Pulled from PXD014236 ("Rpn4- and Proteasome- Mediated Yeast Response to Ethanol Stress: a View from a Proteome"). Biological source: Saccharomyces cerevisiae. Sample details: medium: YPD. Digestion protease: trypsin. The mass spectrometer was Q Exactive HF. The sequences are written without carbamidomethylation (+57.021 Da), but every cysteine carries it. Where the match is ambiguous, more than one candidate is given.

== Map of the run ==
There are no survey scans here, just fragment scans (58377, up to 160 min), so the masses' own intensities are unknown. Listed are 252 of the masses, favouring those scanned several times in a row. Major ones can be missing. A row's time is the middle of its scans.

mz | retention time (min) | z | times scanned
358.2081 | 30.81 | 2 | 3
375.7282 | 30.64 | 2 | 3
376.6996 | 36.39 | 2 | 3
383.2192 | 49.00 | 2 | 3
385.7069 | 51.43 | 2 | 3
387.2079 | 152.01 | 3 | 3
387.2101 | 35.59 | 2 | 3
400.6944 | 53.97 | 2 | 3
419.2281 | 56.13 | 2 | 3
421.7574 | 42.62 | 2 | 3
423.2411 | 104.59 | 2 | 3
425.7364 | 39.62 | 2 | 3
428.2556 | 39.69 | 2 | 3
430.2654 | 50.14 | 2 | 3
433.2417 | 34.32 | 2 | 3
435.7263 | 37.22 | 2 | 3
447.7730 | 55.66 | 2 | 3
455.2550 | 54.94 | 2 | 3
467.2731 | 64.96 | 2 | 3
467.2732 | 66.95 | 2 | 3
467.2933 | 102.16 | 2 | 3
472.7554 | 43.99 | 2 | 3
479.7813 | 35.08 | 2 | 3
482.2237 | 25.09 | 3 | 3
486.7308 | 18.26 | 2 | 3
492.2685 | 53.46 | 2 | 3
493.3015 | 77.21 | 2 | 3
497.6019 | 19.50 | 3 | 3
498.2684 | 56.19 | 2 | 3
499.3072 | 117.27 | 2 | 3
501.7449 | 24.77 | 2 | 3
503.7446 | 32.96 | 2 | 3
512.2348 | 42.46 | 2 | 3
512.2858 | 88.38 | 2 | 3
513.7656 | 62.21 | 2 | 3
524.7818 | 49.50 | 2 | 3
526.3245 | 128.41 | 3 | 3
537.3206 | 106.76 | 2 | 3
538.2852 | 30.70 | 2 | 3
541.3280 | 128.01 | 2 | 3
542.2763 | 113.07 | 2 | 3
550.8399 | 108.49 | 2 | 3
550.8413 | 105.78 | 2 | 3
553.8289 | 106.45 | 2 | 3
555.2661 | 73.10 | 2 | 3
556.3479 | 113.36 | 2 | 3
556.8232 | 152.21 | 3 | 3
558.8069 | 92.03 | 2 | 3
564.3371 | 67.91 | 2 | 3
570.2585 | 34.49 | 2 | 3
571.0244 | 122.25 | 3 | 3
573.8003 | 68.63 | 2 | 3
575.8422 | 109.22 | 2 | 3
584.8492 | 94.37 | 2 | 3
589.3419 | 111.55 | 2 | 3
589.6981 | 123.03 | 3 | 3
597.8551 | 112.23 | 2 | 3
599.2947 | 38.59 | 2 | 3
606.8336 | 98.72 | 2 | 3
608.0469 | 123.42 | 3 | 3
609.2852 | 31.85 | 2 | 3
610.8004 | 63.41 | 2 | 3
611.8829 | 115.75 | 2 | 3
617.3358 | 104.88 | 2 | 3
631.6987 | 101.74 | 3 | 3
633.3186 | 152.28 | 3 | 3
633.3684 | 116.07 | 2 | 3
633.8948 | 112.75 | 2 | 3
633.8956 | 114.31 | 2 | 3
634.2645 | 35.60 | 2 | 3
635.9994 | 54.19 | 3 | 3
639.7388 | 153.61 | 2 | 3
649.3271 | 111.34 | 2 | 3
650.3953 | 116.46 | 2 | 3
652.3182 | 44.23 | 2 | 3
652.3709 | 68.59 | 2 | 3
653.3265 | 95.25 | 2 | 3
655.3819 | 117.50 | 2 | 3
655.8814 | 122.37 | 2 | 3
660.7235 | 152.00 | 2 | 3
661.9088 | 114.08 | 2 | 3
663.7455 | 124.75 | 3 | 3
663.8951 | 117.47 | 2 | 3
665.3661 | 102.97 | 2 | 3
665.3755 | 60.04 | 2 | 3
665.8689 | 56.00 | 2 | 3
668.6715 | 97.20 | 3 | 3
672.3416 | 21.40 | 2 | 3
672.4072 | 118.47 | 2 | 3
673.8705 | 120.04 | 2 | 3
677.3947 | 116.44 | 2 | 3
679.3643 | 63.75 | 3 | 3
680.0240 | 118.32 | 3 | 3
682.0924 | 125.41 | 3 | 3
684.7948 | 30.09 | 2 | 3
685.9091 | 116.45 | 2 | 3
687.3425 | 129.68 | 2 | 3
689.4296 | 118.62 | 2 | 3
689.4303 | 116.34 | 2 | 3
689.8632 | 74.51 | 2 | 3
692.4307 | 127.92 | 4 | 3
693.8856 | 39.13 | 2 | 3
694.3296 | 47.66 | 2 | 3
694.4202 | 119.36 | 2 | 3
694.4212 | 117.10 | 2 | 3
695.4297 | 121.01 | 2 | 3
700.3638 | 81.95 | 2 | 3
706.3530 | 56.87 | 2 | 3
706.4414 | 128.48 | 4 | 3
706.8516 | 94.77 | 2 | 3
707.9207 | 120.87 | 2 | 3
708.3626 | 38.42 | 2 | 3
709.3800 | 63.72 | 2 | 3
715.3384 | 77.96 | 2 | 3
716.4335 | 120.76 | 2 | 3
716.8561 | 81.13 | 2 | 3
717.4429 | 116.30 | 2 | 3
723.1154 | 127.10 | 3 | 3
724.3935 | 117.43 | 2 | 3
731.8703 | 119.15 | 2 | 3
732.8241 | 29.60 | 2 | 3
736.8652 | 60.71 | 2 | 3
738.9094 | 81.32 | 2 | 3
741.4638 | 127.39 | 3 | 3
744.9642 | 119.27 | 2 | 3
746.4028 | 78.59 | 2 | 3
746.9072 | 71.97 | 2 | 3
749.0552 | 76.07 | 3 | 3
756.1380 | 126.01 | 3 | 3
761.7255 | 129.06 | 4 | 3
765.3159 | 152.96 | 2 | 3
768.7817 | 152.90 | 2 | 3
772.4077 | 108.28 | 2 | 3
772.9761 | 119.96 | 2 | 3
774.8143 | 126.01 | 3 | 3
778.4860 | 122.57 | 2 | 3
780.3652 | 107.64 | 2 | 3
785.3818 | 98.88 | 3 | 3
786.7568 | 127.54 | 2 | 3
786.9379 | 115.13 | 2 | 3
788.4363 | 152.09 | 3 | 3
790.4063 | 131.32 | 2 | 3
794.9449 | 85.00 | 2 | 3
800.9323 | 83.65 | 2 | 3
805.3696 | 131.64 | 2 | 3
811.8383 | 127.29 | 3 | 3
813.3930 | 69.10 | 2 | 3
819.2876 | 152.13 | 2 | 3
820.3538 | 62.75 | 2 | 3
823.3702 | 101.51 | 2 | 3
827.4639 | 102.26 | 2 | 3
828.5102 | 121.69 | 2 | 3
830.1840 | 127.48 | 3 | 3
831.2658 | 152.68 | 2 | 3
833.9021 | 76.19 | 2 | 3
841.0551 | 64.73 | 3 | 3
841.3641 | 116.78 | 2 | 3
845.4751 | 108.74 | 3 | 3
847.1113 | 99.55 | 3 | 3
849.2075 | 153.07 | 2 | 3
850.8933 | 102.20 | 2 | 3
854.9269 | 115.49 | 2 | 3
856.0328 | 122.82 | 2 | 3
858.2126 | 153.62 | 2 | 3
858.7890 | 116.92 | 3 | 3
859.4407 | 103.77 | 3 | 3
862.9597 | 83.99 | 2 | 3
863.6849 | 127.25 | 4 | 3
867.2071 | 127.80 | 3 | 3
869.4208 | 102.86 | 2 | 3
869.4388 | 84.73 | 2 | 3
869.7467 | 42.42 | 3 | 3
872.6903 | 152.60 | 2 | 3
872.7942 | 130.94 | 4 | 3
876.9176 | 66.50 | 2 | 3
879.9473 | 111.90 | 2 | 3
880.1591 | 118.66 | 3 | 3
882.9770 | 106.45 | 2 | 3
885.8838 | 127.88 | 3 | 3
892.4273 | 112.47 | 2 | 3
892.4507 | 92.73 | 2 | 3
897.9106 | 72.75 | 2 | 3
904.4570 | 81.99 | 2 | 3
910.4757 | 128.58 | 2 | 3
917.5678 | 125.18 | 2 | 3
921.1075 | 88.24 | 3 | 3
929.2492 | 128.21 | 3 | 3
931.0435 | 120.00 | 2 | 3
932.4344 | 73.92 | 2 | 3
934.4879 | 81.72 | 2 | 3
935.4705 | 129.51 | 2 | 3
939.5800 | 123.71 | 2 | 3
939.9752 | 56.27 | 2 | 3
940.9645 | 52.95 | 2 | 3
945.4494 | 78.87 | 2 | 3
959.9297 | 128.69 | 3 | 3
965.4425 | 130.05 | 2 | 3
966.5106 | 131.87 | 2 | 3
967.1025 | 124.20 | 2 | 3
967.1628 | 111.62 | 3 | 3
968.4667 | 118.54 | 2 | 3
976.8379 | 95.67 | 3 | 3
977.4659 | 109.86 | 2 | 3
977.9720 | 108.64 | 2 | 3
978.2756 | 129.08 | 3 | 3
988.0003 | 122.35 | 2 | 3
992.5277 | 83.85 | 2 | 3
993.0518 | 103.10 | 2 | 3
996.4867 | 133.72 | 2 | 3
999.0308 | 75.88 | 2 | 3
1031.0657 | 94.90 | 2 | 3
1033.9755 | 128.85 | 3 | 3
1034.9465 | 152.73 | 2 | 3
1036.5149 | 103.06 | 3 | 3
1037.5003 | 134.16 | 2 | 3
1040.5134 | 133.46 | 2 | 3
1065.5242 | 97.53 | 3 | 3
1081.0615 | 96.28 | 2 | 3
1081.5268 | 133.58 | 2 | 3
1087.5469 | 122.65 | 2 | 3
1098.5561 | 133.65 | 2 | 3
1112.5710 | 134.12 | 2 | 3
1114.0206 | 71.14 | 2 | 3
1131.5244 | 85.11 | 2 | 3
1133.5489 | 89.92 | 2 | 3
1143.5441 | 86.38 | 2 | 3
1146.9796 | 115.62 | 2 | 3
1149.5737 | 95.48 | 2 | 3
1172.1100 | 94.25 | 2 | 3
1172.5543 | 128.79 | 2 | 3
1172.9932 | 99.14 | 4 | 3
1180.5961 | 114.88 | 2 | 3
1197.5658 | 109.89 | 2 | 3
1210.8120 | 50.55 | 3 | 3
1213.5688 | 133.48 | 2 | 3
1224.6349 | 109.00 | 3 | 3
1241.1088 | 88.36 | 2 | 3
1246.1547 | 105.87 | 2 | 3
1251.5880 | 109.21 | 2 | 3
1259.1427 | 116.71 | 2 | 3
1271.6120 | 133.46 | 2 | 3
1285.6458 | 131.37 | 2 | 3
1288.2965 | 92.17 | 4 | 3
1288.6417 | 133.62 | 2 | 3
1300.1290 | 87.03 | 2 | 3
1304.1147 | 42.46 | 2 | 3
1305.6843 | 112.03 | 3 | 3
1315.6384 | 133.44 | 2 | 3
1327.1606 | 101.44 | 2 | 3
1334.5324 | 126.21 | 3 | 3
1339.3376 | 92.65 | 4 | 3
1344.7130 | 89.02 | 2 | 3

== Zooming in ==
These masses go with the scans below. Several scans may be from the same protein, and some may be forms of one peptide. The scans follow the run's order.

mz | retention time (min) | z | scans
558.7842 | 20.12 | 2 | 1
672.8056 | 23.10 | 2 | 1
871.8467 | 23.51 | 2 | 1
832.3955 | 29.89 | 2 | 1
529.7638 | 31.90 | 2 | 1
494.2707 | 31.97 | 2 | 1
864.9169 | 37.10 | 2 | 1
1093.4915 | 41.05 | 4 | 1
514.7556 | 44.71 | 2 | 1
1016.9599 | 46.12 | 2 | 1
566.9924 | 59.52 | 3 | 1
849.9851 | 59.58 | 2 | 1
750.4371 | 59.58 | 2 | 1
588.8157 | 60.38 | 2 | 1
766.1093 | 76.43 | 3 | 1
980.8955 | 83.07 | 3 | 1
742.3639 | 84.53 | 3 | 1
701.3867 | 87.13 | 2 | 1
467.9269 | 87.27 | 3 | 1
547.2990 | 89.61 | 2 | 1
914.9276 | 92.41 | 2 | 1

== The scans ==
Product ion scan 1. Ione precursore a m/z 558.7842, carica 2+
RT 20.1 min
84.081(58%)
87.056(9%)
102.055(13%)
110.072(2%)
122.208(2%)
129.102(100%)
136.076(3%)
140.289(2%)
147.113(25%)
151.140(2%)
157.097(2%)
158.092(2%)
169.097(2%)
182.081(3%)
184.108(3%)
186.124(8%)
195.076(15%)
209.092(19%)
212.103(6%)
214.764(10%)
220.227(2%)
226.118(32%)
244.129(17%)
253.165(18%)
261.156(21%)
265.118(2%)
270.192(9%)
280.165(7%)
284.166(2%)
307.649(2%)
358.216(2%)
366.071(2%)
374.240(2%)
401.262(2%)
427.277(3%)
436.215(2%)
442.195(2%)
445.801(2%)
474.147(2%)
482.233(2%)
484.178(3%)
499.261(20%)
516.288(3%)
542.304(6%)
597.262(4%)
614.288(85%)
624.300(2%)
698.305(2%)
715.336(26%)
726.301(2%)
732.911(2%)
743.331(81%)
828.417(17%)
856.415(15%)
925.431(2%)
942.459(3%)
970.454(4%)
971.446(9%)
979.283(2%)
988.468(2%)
Potential peptides: {"IRNDDELNK": "almost certain"}
Protein: Histone H2A.1 (HTA1, P04911) (or a close relative)
Annotated peaks:
84.081: Imm-K-NH3
87.056: Imm-N
102.055: Imm-E
129.102: y1-H2O
147.113: y1
244.129: y2-NH3
253.165: b2-NH3
261.156: y2
270.192: b2
307.649: b5++
374.240: y3
474.147: internal NDDE
482.233: b4-NH3
499.261: b4
597.262: b5-NH3
614.288: b5
715.336: a6
726.301: b6-NH3
743.331: b6
828.417: a7
856.415: b7
942.459: a8
970.454: b8

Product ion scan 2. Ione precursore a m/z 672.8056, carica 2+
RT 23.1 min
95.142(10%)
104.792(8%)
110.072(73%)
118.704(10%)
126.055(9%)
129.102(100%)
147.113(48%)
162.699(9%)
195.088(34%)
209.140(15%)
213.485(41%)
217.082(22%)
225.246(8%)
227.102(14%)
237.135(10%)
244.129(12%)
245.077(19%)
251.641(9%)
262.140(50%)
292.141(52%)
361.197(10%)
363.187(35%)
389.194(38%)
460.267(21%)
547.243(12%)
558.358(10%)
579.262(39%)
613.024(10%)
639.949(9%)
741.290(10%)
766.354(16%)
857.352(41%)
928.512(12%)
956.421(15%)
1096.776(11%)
Potential peptides: {"PPGHVYDSETDK": "almost certain"}
Protein: Asparagine synthetase [glutamine-hydrolyzing] 2 (ASN2, P49090)
Annotated peaks:
110.072: Imm-H
129.102: y1-H2O
147.113: y1
195.088: internal GH
209.140: internal HV-CO
217.082: internal SE
237.135: internal HV
244.129: y2-H2O
262.140: y2
292.141: internal PGH
361.197: a4
363.187: y3
389.194: b4
547.243: y9++
579.262: y5
766.354: b7
857.352: y7
956.421: y8

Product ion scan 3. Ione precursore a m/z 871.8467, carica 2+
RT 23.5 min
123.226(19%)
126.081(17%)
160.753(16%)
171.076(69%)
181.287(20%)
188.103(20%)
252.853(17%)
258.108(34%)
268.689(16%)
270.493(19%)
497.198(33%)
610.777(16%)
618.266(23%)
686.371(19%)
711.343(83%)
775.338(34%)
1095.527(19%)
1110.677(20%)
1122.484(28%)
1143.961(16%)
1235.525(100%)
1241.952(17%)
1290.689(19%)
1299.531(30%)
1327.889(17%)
Potential peptides: none found

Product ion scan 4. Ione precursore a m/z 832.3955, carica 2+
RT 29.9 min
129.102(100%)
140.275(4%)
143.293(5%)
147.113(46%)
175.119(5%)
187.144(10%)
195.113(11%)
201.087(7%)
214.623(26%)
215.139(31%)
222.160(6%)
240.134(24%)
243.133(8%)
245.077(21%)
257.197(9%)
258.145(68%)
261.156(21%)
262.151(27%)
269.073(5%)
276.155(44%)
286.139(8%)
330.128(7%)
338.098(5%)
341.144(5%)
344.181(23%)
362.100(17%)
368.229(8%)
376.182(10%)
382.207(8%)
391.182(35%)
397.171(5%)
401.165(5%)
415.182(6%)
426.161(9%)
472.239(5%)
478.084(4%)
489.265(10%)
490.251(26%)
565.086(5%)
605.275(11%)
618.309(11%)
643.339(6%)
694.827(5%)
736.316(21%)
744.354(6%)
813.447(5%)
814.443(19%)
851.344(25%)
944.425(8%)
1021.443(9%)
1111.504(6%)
Potential peptides: {"KKEEQGIDMDVDEK": "almost certain"}
Protein: UPF0642 protein YBL028C (YBL028C, P38202)
Annotated peaks:
129.102: y1-H2O
147.113: y1
245.077: internal DE
257.197: b2
258.145: y2-H2O
276.155: y2
286.139: internal GID
330.128: internal DVD
362.100: internal DMD
368.229: b3-H2O
391.182: y3
472.239: y4-H2O
490.251: y4
605.275: y5
643.339: b5
694.827: b12++
736.316: y6
813.447: b7
851.344: y7
1021.443: y9

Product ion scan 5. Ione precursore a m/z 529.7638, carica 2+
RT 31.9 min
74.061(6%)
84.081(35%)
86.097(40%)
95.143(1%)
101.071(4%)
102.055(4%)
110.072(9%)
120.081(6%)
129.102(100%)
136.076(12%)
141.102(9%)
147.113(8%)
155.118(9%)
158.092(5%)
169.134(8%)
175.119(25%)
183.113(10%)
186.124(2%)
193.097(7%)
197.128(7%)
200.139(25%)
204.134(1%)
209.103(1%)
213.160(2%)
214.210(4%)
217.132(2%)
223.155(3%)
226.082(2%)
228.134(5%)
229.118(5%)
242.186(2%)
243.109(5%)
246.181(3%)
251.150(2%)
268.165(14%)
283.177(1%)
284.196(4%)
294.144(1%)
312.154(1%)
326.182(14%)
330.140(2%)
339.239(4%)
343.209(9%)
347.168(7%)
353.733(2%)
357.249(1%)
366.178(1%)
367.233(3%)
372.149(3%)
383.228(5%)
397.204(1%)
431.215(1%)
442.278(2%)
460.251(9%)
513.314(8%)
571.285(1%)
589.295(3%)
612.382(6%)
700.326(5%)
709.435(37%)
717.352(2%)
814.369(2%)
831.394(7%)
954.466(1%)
Potential peptides: {"NINQEIGDR": "almost certain"}
Protein: Protein transport protein SFT1 (SFT1, P43682)
Annotated peaks:
86.097: Imm-L/I
101.071: Imm-Q
102.055: Imm-E
158.092: y1-NH3
175.119: y1
200.139: a2
228.134: b2
330.140: y3-NH3
347.168: y3
372.149: internal NQE
460.251: y4
571.285: y5-H2O
589.295: y5
700.326: y6-NH3
717.352: y6
814.369: y7-NH3
831.394: y7

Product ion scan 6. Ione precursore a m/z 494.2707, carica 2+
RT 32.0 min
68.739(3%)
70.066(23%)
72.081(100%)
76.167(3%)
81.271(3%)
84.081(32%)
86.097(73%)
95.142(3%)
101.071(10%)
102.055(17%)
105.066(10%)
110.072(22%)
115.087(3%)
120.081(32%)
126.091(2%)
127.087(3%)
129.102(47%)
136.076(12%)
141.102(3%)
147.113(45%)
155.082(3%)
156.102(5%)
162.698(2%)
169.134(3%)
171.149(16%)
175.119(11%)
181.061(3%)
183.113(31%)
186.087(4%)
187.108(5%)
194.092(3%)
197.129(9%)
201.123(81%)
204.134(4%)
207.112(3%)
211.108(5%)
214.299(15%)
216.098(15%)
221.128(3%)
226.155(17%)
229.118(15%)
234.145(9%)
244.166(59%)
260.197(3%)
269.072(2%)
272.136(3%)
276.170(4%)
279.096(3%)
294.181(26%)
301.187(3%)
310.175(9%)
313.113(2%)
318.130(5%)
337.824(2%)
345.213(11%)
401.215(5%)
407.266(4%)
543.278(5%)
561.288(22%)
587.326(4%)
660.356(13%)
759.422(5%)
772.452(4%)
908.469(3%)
Potential peptides: {"EVVVSETPK": "almost certain"}
Protein: DNA-directed RNA polymerase III subunit RPC1 (RPO31, P04051)
Annotated peaks:
70.066: Imm-P
72.081: Imm-V
84.081: Imm-K-NH3
102.055: a1
129.102: y1-H2O
147.113: y1
187.108: internal VS
201.123: a2
211.108: b2-H2O
226.155: y2-H2O
229.118: b2
244.166: y2
310.175: b3-H2O
318.130: internal SET
345.213: y3
543.278: y5-H2O
561.288: y5
660.356: y6
759.422: y7

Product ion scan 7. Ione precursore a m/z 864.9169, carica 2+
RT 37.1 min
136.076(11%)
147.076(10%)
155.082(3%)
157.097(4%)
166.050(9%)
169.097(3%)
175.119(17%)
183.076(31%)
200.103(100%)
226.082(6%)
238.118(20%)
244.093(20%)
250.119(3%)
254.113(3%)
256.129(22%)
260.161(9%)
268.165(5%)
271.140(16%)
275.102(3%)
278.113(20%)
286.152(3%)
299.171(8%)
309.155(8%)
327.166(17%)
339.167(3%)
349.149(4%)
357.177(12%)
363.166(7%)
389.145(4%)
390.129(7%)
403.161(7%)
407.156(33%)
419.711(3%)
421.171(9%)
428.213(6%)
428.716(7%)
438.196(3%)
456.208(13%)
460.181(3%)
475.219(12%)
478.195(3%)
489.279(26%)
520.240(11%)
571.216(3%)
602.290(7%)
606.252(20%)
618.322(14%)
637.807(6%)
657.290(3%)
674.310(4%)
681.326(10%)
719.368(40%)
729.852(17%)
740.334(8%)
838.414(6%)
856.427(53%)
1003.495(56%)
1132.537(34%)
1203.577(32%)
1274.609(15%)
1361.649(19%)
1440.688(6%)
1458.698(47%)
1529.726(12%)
Potential peptides: {"AQAPSAAEFHTESVQR": "almost certain"}
Protein: Asparagine synthetase [glutamine-hydrolyzing] 2 (ASN2, P49090) (or a close relative)
Annotated peaks:
169.097: internal AP
175.119: y1
183.076: b2-NH3
200.103: b2
238.118: internal APS-H2O
254.113: b3-NH3
256.129: internal APS
271.140: b3
286.152: y2-NH3
327.166: internal APSA
438.196: b5-NH3
456.208: internal PSAAE
489.279: y4
602.290: y10++
618.322: y5
637.807: y11++
681.326: y12++
719.368: y6
729.852: y13++
838.414: y7-H2O
856.427: y7
1003.495: y8
1132.537: y9
1203.577: y10
1274.609: y11
1361.649: y12
1440.688: y13-H2O
1458.698: y13
1529.726: y14

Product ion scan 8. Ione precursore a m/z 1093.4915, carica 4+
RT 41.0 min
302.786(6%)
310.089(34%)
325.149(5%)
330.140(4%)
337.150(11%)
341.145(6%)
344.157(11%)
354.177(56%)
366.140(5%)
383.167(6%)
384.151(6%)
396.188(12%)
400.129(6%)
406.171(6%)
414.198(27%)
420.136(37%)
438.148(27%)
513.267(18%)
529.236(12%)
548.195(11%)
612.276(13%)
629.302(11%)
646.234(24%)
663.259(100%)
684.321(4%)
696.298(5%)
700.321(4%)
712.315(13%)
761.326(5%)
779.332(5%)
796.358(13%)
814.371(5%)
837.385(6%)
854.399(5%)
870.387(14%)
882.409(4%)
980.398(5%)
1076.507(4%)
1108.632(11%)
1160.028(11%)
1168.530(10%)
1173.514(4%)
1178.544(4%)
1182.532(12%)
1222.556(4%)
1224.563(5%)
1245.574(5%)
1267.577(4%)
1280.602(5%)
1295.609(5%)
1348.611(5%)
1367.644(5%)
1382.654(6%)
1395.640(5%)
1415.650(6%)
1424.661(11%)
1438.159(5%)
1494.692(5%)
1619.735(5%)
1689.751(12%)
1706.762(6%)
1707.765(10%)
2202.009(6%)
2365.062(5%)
Potential peptides: unknown

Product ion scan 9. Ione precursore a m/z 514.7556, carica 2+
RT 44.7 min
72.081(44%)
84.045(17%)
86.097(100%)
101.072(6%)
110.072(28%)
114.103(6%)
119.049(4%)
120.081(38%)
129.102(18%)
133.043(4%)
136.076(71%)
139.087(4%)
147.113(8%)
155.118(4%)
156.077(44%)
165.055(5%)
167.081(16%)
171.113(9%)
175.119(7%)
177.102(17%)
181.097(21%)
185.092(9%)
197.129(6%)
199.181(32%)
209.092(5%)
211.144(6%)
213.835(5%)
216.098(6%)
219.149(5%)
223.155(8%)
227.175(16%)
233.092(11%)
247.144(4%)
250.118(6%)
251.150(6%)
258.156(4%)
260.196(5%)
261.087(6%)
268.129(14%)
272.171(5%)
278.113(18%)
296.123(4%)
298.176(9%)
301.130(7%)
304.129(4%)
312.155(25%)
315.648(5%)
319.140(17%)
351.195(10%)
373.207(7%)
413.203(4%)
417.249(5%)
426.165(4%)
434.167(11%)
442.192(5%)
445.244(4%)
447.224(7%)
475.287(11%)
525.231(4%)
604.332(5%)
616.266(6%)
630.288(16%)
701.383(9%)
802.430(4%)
Potential peptides: {"IPSTPVDYH": "almost certain"}
Protein: Asparagine synthetase [glutamine-hydrolyzing] 2 (ASN2, P49090)
Annotated peaks:
72.081: Imm-V
86.097: Imm-L/I
110.072: Imm-H
136.076: Imm-Y
156.077: y1
167.081: internal PS-H2O
185.092: internal PS
197.129: internal PV
211.144: b2
298.176: b3
301.130: y2-H2O
312.155: internal PVD
315.648: y5++
319.140: y2
413.203: internal TPVD
434.167: y3
630.288: y5

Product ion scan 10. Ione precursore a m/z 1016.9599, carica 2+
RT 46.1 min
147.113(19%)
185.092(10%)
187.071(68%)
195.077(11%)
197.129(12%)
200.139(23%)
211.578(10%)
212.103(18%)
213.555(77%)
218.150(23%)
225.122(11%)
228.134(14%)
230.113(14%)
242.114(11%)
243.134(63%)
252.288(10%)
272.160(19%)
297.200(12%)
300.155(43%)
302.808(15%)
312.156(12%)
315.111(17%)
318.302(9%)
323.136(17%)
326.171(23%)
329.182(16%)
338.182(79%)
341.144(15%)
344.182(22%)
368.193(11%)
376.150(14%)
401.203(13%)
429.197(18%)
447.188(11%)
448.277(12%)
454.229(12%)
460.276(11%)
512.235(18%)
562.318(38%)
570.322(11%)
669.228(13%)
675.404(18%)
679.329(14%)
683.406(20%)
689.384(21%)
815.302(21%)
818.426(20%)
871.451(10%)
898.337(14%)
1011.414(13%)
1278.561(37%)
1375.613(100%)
Potential peptides: {"GELETQPGCNEEQTLEAK": "almost certain"}
Protein: DNA-directed RNA polymerase III subunit RPC1 (RPO31, P04051)
Annotated peaks:
147.113: y1
187.071: b2
200.139: y2-H2O
218.150: y2
272.160: a3
300.155: b3
315.111: internal PGC
326.171: internal LET-H2O
329.182: y3-H2O
344.182: internal LET
401.203: a4
429.197: b4
460.276: y4
512.235: b5-H2O
689.384: y6
818.426: y7
1278.561: y11
1375.613: y12

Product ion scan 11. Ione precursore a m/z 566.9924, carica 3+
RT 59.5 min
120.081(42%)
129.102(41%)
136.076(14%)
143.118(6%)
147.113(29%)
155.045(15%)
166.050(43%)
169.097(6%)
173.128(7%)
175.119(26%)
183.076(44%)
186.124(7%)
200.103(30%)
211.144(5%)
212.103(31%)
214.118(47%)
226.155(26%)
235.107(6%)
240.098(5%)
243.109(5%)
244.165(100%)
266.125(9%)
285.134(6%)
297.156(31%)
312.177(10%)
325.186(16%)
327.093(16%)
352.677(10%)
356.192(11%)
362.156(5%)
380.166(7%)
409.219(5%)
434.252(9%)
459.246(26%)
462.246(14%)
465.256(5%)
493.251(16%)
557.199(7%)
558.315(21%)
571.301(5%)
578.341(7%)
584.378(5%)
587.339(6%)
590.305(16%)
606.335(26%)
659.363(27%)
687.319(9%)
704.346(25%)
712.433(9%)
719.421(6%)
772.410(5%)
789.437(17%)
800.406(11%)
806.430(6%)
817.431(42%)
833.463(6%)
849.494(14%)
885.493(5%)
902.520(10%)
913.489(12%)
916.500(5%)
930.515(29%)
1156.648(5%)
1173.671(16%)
Potential peptides: {"AQGGVLPNIHQNLLPK": "highly likely"}
Protein: Histone H2A.1 (HTA1, P04911) (or a close relative)
Annotated peaks:
129.102: y1-H2O
147.113: y1
183.076: b2-NH3
200.103: b2
214.118: internal GGV
226.155: y2-H2O
240.098: b3-NH3
243.109: internal QGG
244.165: y2
325.186: internal LPN
356.192: internal QNL
380.166: internal HQN
462.246: internal PNIH
493.251: internal NIHQ
584.378: y5
587.339: y10++
590.305: internal PNIHQ
704.346: internal PNIHQN
712.433: y6
849.494: y7
1156.648: y10-NH3
1173.671: y10

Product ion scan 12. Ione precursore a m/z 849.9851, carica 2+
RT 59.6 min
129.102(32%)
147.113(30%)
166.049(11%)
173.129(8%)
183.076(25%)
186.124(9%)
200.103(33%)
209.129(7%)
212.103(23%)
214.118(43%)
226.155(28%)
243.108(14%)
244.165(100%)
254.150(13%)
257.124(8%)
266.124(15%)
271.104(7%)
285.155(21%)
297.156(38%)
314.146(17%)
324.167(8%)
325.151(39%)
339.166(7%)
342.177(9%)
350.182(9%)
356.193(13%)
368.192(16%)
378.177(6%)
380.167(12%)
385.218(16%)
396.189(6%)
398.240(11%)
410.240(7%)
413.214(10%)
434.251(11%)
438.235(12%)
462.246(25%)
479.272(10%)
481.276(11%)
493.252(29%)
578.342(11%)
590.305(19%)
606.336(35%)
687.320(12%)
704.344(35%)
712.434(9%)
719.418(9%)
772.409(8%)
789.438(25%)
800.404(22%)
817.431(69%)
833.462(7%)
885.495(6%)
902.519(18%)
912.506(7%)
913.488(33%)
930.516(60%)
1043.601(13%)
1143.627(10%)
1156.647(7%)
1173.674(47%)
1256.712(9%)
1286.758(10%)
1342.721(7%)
The same neutral mass as scan 11, in a different charge state and at about the same time. Recurring here: that scan's b2, y1, y2, y6 and y10.
Potential peptides: {"AQGGVLPNIHQNLLPK": "almost certain"}
Protein: Histone H2A.1 (HTA1, P04911) (or a close relative)
Annotated peaks:
129.102: y1-H2O
147.113: y1
183.076: b2-NH3
200.103: b2
214.118: internal GGV
226.155: y2-H2O
243.108: internal QGG
244.165: y2
257.124: b3
314.146: b4
342.177: internal QGGV
356.193: internal QNL
380.167: internal HQN
385.218: a5
396.189: b5-NH3
413.214: b5
462.246: internal PNIH
493.252: internal NIHQ
590.305: internal PNIHQ
704.344: internal PNIHQN
712.434: y6
1156.647: y10-NH3
1173.674: y10
1286.758: y11
1342.721: b13

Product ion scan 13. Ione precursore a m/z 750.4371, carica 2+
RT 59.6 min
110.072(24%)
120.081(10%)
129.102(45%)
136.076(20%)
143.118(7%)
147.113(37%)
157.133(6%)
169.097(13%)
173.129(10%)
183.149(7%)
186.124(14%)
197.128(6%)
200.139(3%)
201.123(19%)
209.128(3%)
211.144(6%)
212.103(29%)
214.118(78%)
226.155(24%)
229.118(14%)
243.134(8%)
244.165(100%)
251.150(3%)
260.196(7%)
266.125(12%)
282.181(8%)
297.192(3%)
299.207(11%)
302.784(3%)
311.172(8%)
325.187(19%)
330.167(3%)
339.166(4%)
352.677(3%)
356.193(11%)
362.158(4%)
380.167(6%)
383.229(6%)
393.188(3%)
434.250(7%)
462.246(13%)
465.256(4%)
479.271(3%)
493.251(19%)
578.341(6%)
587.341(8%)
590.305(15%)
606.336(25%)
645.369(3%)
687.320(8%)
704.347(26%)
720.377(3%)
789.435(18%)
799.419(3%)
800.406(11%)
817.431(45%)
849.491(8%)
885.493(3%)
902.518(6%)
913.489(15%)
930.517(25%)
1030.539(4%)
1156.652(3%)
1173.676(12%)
Against scan 11, this peptide measures about 199.10 Da lighter. Shared peaks include that scan's y1, y2, y7, y10 and y10++.
Potential peptides: {"GGVLPNIHQNLLPK": "more likely than not"}
Protein: Histone H2A.1 (HTA1, P04911) (or a close relative), if the peptide is right
Annotated peaks:
110.072: Imm-H
129.102: y1-H2O
147.113: y1
186.124: a3
214.118: b3
226.155: y2-H2O
244.165: y2
325.187: internal LPN
356.193: internal QNL
380.167: internal HQN
462.246: internal PNIH
493.251: internal NIHQ
587.341: y10++
590.305: internal PNIHQ
704.347: internal PNIHQN
849.491: y7
1030.539: b10
1156.652: y10-NH3
1173.676: y10

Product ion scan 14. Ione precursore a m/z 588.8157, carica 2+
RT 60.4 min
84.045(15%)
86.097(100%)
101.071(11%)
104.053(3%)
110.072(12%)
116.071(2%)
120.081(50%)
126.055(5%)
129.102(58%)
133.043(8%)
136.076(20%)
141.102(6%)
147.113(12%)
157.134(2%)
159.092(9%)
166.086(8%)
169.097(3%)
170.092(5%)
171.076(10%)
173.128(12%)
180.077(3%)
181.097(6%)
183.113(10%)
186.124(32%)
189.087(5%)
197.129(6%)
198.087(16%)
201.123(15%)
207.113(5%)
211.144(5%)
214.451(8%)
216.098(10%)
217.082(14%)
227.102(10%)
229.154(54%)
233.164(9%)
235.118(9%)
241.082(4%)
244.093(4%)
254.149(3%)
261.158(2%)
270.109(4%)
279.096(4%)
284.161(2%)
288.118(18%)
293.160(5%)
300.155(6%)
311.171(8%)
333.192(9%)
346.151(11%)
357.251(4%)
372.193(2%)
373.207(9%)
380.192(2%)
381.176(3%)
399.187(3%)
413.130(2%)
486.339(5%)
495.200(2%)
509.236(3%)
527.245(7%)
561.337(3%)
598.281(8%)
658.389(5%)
Potential peptides: unassigned

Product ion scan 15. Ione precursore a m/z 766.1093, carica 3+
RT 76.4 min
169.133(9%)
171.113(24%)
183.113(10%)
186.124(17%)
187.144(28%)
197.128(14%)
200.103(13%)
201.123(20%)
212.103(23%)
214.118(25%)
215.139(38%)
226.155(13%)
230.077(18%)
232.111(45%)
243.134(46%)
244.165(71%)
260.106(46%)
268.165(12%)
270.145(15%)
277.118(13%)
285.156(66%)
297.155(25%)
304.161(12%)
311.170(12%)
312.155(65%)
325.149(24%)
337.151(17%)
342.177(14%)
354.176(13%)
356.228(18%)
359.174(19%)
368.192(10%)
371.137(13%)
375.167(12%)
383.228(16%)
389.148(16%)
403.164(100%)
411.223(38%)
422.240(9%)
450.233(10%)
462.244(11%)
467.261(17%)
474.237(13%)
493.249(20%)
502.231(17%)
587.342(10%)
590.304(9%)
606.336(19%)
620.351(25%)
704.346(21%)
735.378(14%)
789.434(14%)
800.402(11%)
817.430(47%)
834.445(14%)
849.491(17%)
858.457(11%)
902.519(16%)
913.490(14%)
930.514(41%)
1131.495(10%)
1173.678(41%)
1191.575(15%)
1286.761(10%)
Against scan 12, this peptide measures about 597.35 Da heavier. Shared peaks include scan 12's y2, y10 and y11.
Potential peptides: {"LGNVTIAQGGVLPNIHQNLLPK": "highly likely"}
Protein: Histone H2A.1 (HTA1, P04911) (or a close relative)
Annotated peaks:
171.113: b2
226.155: y2-H2O
244.165: y2
285.156: b3
467.261: b5-H2O
587.342: y10++
849.491: y7
1173.678: y10
1286.761: y11

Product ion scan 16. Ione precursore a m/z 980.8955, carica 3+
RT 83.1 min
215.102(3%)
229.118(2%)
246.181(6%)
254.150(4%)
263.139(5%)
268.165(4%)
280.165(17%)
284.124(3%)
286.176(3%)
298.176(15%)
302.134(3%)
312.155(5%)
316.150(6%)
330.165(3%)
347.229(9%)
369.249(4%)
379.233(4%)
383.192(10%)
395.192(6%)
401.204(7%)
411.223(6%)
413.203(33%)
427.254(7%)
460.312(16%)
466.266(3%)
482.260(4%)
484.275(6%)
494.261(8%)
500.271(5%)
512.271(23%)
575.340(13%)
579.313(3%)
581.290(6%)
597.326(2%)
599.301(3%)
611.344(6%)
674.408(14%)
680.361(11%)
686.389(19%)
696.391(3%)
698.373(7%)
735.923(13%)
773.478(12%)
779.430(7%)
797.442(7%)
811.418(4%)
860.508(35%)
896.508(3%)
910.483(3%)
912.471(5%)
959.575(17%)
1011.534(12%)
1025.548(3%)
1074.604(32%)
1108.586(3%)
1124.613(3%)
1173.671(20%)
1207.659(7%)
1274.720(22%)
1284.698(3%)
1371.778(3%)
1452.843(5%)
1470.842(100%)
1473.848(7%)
Potential peptides: {"IDLGTIDKLQLELTIEDIAVAITRASK via the M+1 peak": "less likely", "VTQNNPKPIFLKFEKVYHPSILISK": "less likely"}
The fragments do not clearly separate these candidates.
Protein: DNA-directed RNA polymerase III subunit RPC1 (RPO31, P04051), if the peptide is right
Annotated peaks for the first candidate:
229.118: b2
268.165: internal AIT-H2O
286.176: internal AIT
312.155: internal TID-H2O
330.165: internal TID
482.260: b5-H2O
484.275: internal LQLE
500.271: b5
735.923: y14-NH3++
1124.613: b21-NH3++
1452.843: b13
1470.842: y14-NH3

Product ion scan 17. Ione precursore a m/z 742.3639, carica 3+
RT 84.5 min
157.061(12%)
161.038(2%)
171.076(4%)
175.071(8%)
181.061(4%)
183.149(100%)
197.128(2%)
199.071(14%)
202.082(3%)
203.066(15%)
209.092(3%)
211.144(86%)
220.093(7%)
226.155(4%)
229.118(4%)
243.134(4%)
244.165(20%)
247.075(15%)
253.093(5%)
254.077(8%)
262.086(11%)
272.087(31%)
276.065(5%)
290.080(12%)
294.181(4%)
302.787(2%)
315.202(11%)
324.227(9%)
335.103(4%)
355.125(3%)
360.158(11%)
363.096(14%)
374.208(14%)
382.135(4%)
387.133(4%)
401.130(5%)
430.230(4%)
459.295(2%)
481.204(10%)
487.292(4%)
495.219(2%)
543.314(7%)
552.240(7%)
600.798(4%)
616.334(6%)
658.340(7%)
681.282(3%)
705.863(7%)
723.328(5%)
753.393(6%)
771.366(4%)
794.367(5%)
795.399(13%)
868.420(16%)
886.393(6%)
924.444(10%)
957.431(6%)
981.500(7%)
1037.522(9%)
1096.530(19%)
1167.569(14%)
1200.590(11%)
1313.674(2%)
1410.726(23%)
Potential peptides: {"SDCEPIIPLYLEHDIDAPK": "almost certain"}
Protein: Asparagine synthetase [glutamine-hydrolyzing] 2 (ASN2, P49090)
Annotated peaks:
175.071: a2
203.066: b2
226.155: y2-H2O
244.165: y2
315.202: y3
324.227: internal PII
335.103: a3
363.096: b3
374.208: internal PLY
382.135: internal EHD
387.133: internal CEP
430.230: y4
481.204: internal HDID
487.292: internal IPLY
495.219: internal LEHD
543.314: y5
600.798: y10++
616.334: internal PLYLE
658.340: y6
705.863: y12++
753.393: internal PLYLEH
795.399: y7
924.444: y8
1037.522: y9
1200.590: y10
1313.674: y11
1410.726: y12

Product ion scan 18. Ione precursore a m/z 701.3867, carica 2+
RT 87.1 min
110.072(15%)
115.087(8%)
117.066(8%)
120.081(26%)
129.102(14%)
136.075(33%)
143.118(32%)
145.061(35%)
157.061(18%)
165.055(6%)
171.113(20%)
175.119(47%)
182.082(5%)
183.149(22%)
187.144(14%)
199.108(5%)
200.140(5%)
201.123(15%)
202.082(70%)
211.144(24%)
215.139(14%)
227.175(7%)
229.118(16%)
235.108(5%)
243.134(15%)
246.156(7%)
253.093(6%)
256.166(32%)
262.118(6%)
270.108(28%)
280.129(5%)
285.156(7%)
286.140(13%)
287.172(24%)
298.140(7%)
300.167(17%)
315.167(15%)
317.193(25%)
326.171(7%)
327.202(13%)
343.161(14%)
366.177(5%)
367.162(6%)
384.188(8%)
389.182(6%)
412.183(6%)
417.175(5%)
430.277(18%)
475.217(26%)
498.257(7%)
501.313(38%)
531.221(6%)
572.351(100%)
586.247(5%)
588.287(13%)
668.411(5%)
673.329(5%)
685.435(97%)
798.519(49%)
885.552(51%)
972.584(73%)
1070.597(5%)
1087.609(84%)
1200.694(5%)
Potential peptides: {"SGGLDSSLIAAIAAR": "almost certain"}
Protein: Asparagine synthetase [glutamine-hydrolyzing] 2 (ASN2, P49090)
Annotated peaks:
117.066: a2
143.118: internal GL-CO
145.061: b2
171.113: internal GL
175.119: y1
201.123: internal SL
202.082: b3
227.175: internal LI
229.118: internal LD
246.156: y2
256.166: internal IAA
286.140: internal GLD
287.172: a4
300.167: y3-NH3
315.167: b4
317.193: y3
327.202: internal AAIA
343.161: internal GGLD
412.183: b5-H2O
430.277: y4
501.313: y5
572.351: y6
586.247: b7-H2O
668.411: y7-NH3
685.435: y7
798.519: y8
885.552: y9
972.584: y10
1087.609: y11
1200.694: y12

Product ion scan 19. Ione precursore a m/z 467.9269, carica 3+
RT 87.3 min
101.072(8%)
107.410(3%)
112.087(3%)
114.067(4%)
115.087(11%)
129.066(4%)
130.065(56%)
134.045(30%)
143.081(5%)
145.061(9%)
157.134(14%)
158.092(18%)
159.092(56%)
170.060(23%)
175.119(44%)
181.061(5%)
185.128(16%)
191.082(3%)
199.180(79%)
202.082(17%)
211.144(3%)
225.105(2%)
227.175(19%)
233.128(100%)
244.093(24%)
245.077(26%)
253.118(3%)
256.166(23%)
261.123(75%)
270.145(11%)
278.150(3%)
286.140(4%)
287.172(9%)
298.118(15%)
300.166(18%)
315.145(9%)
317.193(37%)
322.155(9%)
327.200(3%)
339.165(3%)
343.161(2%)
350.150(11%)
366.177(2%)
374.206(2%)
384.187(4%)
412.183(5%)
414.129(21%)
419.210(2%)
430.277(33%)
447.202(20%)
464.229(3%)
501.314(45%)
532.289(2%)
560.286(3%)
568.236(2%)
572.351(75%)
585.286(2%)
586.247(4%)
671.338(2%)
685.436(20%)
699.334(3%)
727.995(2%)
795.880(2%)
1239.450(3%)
The same neutral mass as scan 18, in a different charge state and at about the same time. Shared peaks include scan 18's b2, b3, y1, y3, y4, y5, y6 and y7.
Potential peptides: {"SGGLDSSLIAAIAAR": "almost certain"}
Protein: Asparagine synthetase [glutamine-hydrolyzing] 2 (ASN2, P49090)
Annotated peaks:
112.087: Imm-R-NH3
145.061: b2
158.092: y1-NH3
175.119: y1
202.082: b3
256.166: internal IAA
286.140: internal GLD
300.166: y3-NH3
317.193: y3
327.200: internal AAIA
343.161: internal GGLD
412.183: b5-H2O
430.277: y4
501.314: y5
572.351: y6
586.247: b7-H2O
685.436: y7
699.334: b8-H2O

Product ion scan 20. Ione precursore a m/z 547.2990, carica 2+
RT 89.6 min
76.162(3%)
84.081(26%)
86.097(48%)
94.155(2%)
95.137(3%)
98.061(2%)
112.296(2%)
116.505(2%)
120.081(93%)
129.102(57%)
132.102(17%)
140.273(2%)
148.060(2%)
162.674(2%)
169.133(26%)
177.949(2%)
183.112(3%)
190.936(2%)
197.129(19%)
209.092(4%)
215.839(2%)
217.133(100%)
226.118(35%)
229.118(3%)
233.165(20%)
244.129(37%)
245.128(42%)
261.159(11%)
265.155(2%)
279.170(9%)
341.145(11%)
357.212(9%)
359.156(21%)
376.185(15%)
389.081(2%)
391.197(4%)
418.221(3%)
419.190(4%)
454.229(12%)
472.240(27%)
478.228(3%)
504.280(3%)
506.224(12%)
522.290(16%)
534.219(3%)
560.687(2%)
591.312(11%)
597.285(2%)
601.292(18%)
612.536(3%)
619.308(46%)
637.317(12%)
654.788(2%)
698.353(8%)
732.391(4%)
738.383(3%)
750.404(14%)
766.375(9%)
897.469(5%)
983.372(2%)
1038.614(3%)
Potential peptides: {"VPFLDKDFL": "almost certain"}
Protein: Asparagine synthetase [glutamine-hydrolyzing] 2 (ASN2, P49090)
Annotated peaks:
84.081: Imm-K-NH3
86.097: Imm-L/I
120.081: Imm-F
132.102: y1
169.133: a2
197.129: b2
261.159: y2-H2O
279.170: y2
357.212: internal LDK
359.156: internal DKD
376.185: y3-H2O
391.197: internal KDF
472.240: internal LDKD
504.280: y4-H2O
506.224: internal DKDF
522.290: y4
619.308: y5-H2O
637.317: y5
732.391: y6-H2O
750.404: y6
897.469: y7

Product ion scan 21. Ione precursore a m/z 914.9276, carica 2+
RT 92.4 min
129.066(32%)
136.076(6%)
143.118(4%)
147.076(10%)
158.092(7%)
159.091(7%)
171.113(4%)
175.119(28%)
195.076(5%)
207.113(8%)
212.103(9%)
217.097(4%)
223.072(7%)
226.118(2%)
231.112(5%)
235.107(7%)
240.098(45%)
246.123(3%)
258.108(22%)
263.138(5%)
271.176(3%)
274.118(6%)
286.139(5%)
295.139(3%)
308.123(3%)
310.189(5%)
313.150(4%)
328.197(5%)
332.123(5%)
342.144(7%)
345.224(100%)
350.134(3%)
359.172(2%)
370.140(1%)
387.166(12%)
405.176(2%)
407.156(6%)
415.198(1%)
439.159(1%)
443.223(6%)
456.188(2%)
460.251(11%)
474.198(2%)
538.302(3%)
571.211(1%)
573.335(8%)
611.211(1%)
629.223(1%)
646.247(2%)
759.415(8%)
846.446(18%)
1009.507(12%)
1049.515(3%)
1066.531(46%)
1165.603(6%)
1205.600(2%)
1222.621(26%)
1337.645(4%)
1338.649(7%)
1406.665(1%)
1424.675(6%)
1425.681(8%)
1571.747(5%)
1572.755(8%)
Potential peptides: {"EQFSDGVGYSWIDGLR": "almost certain"}
Protein: Asparagine synthetase [glutamine-hydrolyzing] 2 (ASN2, P49090)
Annotated peaks:
136.076: Imm-Y
143.118: internal GL-CO
158.092: y1-NH3
159.091: Imm-W
171.113: internal GL
175.119: y1
207.113: internal FS-CO
217.097: internal FS-H2O
235.107: internal FS
240.098: b2-H2O
246.123: internal SW-CO
258.108: b2
271.176: y2-NH3
274.118: internal SW
286.139: internal IDG
308.123: internal GYS
328.197: y3-NH3
332.123: internal FSD-H2O
345.224: y3
350.134: internal FSD
387.166: b3-H2O
405.176: b3
407.156: internal FSDG
415.198: internal WID
443.223: y4-NH3
460.251: y4
474.198: b4-H2O
573.335: y5
646.247: b6-H2O
759.415: y6
846.446: y7
1009.507: y8
1066.531: y9
1165.603: y10
1205.600: y11-NH3
1222.621: y11
1337.645: y12
1406.665: y13-H2O
1424.675: y13
1425.681: y13 isotope
1571.747: y14
1572.755: y14 isotope

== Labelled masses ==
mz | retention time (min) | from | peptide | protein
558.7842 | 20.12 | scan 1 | IRNDDELNK | HTA1 (or a close relative)
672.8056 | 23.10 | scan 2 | PPGHVYDSETDK | ASN2
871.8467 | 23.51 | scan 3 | not assigned | -
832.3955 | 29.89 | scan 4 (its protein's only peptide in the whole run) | KKEEQGIDMDVDEK | YBL028C (rests on one peptide)
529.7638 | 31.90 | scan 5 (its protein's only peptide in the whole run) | NINQEIGDR | SFT1 (rests on one peptide)
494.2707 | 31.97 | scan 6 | EVVVSETPK | RPO31
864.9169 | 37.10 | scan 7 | AQAPSAAEFHTESVQR | ASN2 (or a close relative)
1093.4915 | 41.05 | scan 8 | not assigned | -
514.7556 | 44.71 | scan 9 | IPSTPVDYH | ASN2
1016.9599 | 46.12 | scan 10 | GELETQPGCNEEQTLEAK | RPO31
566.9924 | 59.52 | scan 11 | AQGGVLPNIHQNLLPK | HTA1 (or a close relative)
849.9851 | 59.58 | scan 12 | AQGGVLPNIHQNLLPK | HTA1 (or a close relative)
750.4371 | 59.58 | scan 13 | GGVLPNIHQNLLPK (uncertain) | HTA1 (or a close relative), if the peptide is right
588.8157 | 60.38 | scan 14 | not assigned | -
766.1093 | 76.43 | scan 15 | LGNVTIAQGGVLPNIHQNLLPK | HTA1 (or a close relative)
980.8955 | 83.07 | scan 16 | IDLGTIDKLQLELTIEDIAVAITRASK via the M+1 peak (only a guess) | RPO31, if the peptide is right
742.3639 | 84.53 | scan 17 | SDCEPIIPLYLEHDIDAPK | ASN2
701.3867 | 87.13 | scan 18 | SGGLDSSLIAAIAAR | ASN2
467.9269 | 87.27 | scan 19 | SGGLDSSLIAAIAAR | ASN2
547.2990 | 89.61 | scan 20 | VPFLDKDFL | ASN2
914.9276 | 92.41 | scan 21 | EQFSDGVGYSWIDGLR | ASN2

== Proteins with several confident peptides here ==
- Scans 1, 11, 12 and 15: 3 peptides of Histone H2A.1 (HTA1, P04911). These scans cover residues 89-97 and 99-120 of its 132 residues. Each could also come from a close relative. Scan 13 may belong here too.
- Scans 2, 7, 9, 17, 18, 19, 20 and 21: 7 peptides of Asparagine synthetase [glutamine-hydrolyzing] 2 (ASN2, P49090). These scans cover residues 96-114, 176-187, 202-210, 235-249, 380-395, 420-428 and 479-494 of its 572 residues. 1 of the peptides could also come from a close relative.
- Scans 6 and 10: 2 peptides of DNA-directed RNA polymerase III subunit RPC1 (RPO31, P04051). These scans cover residues 3-11 and 748-765 of its 1460 residues. Scan 16 may belong here too.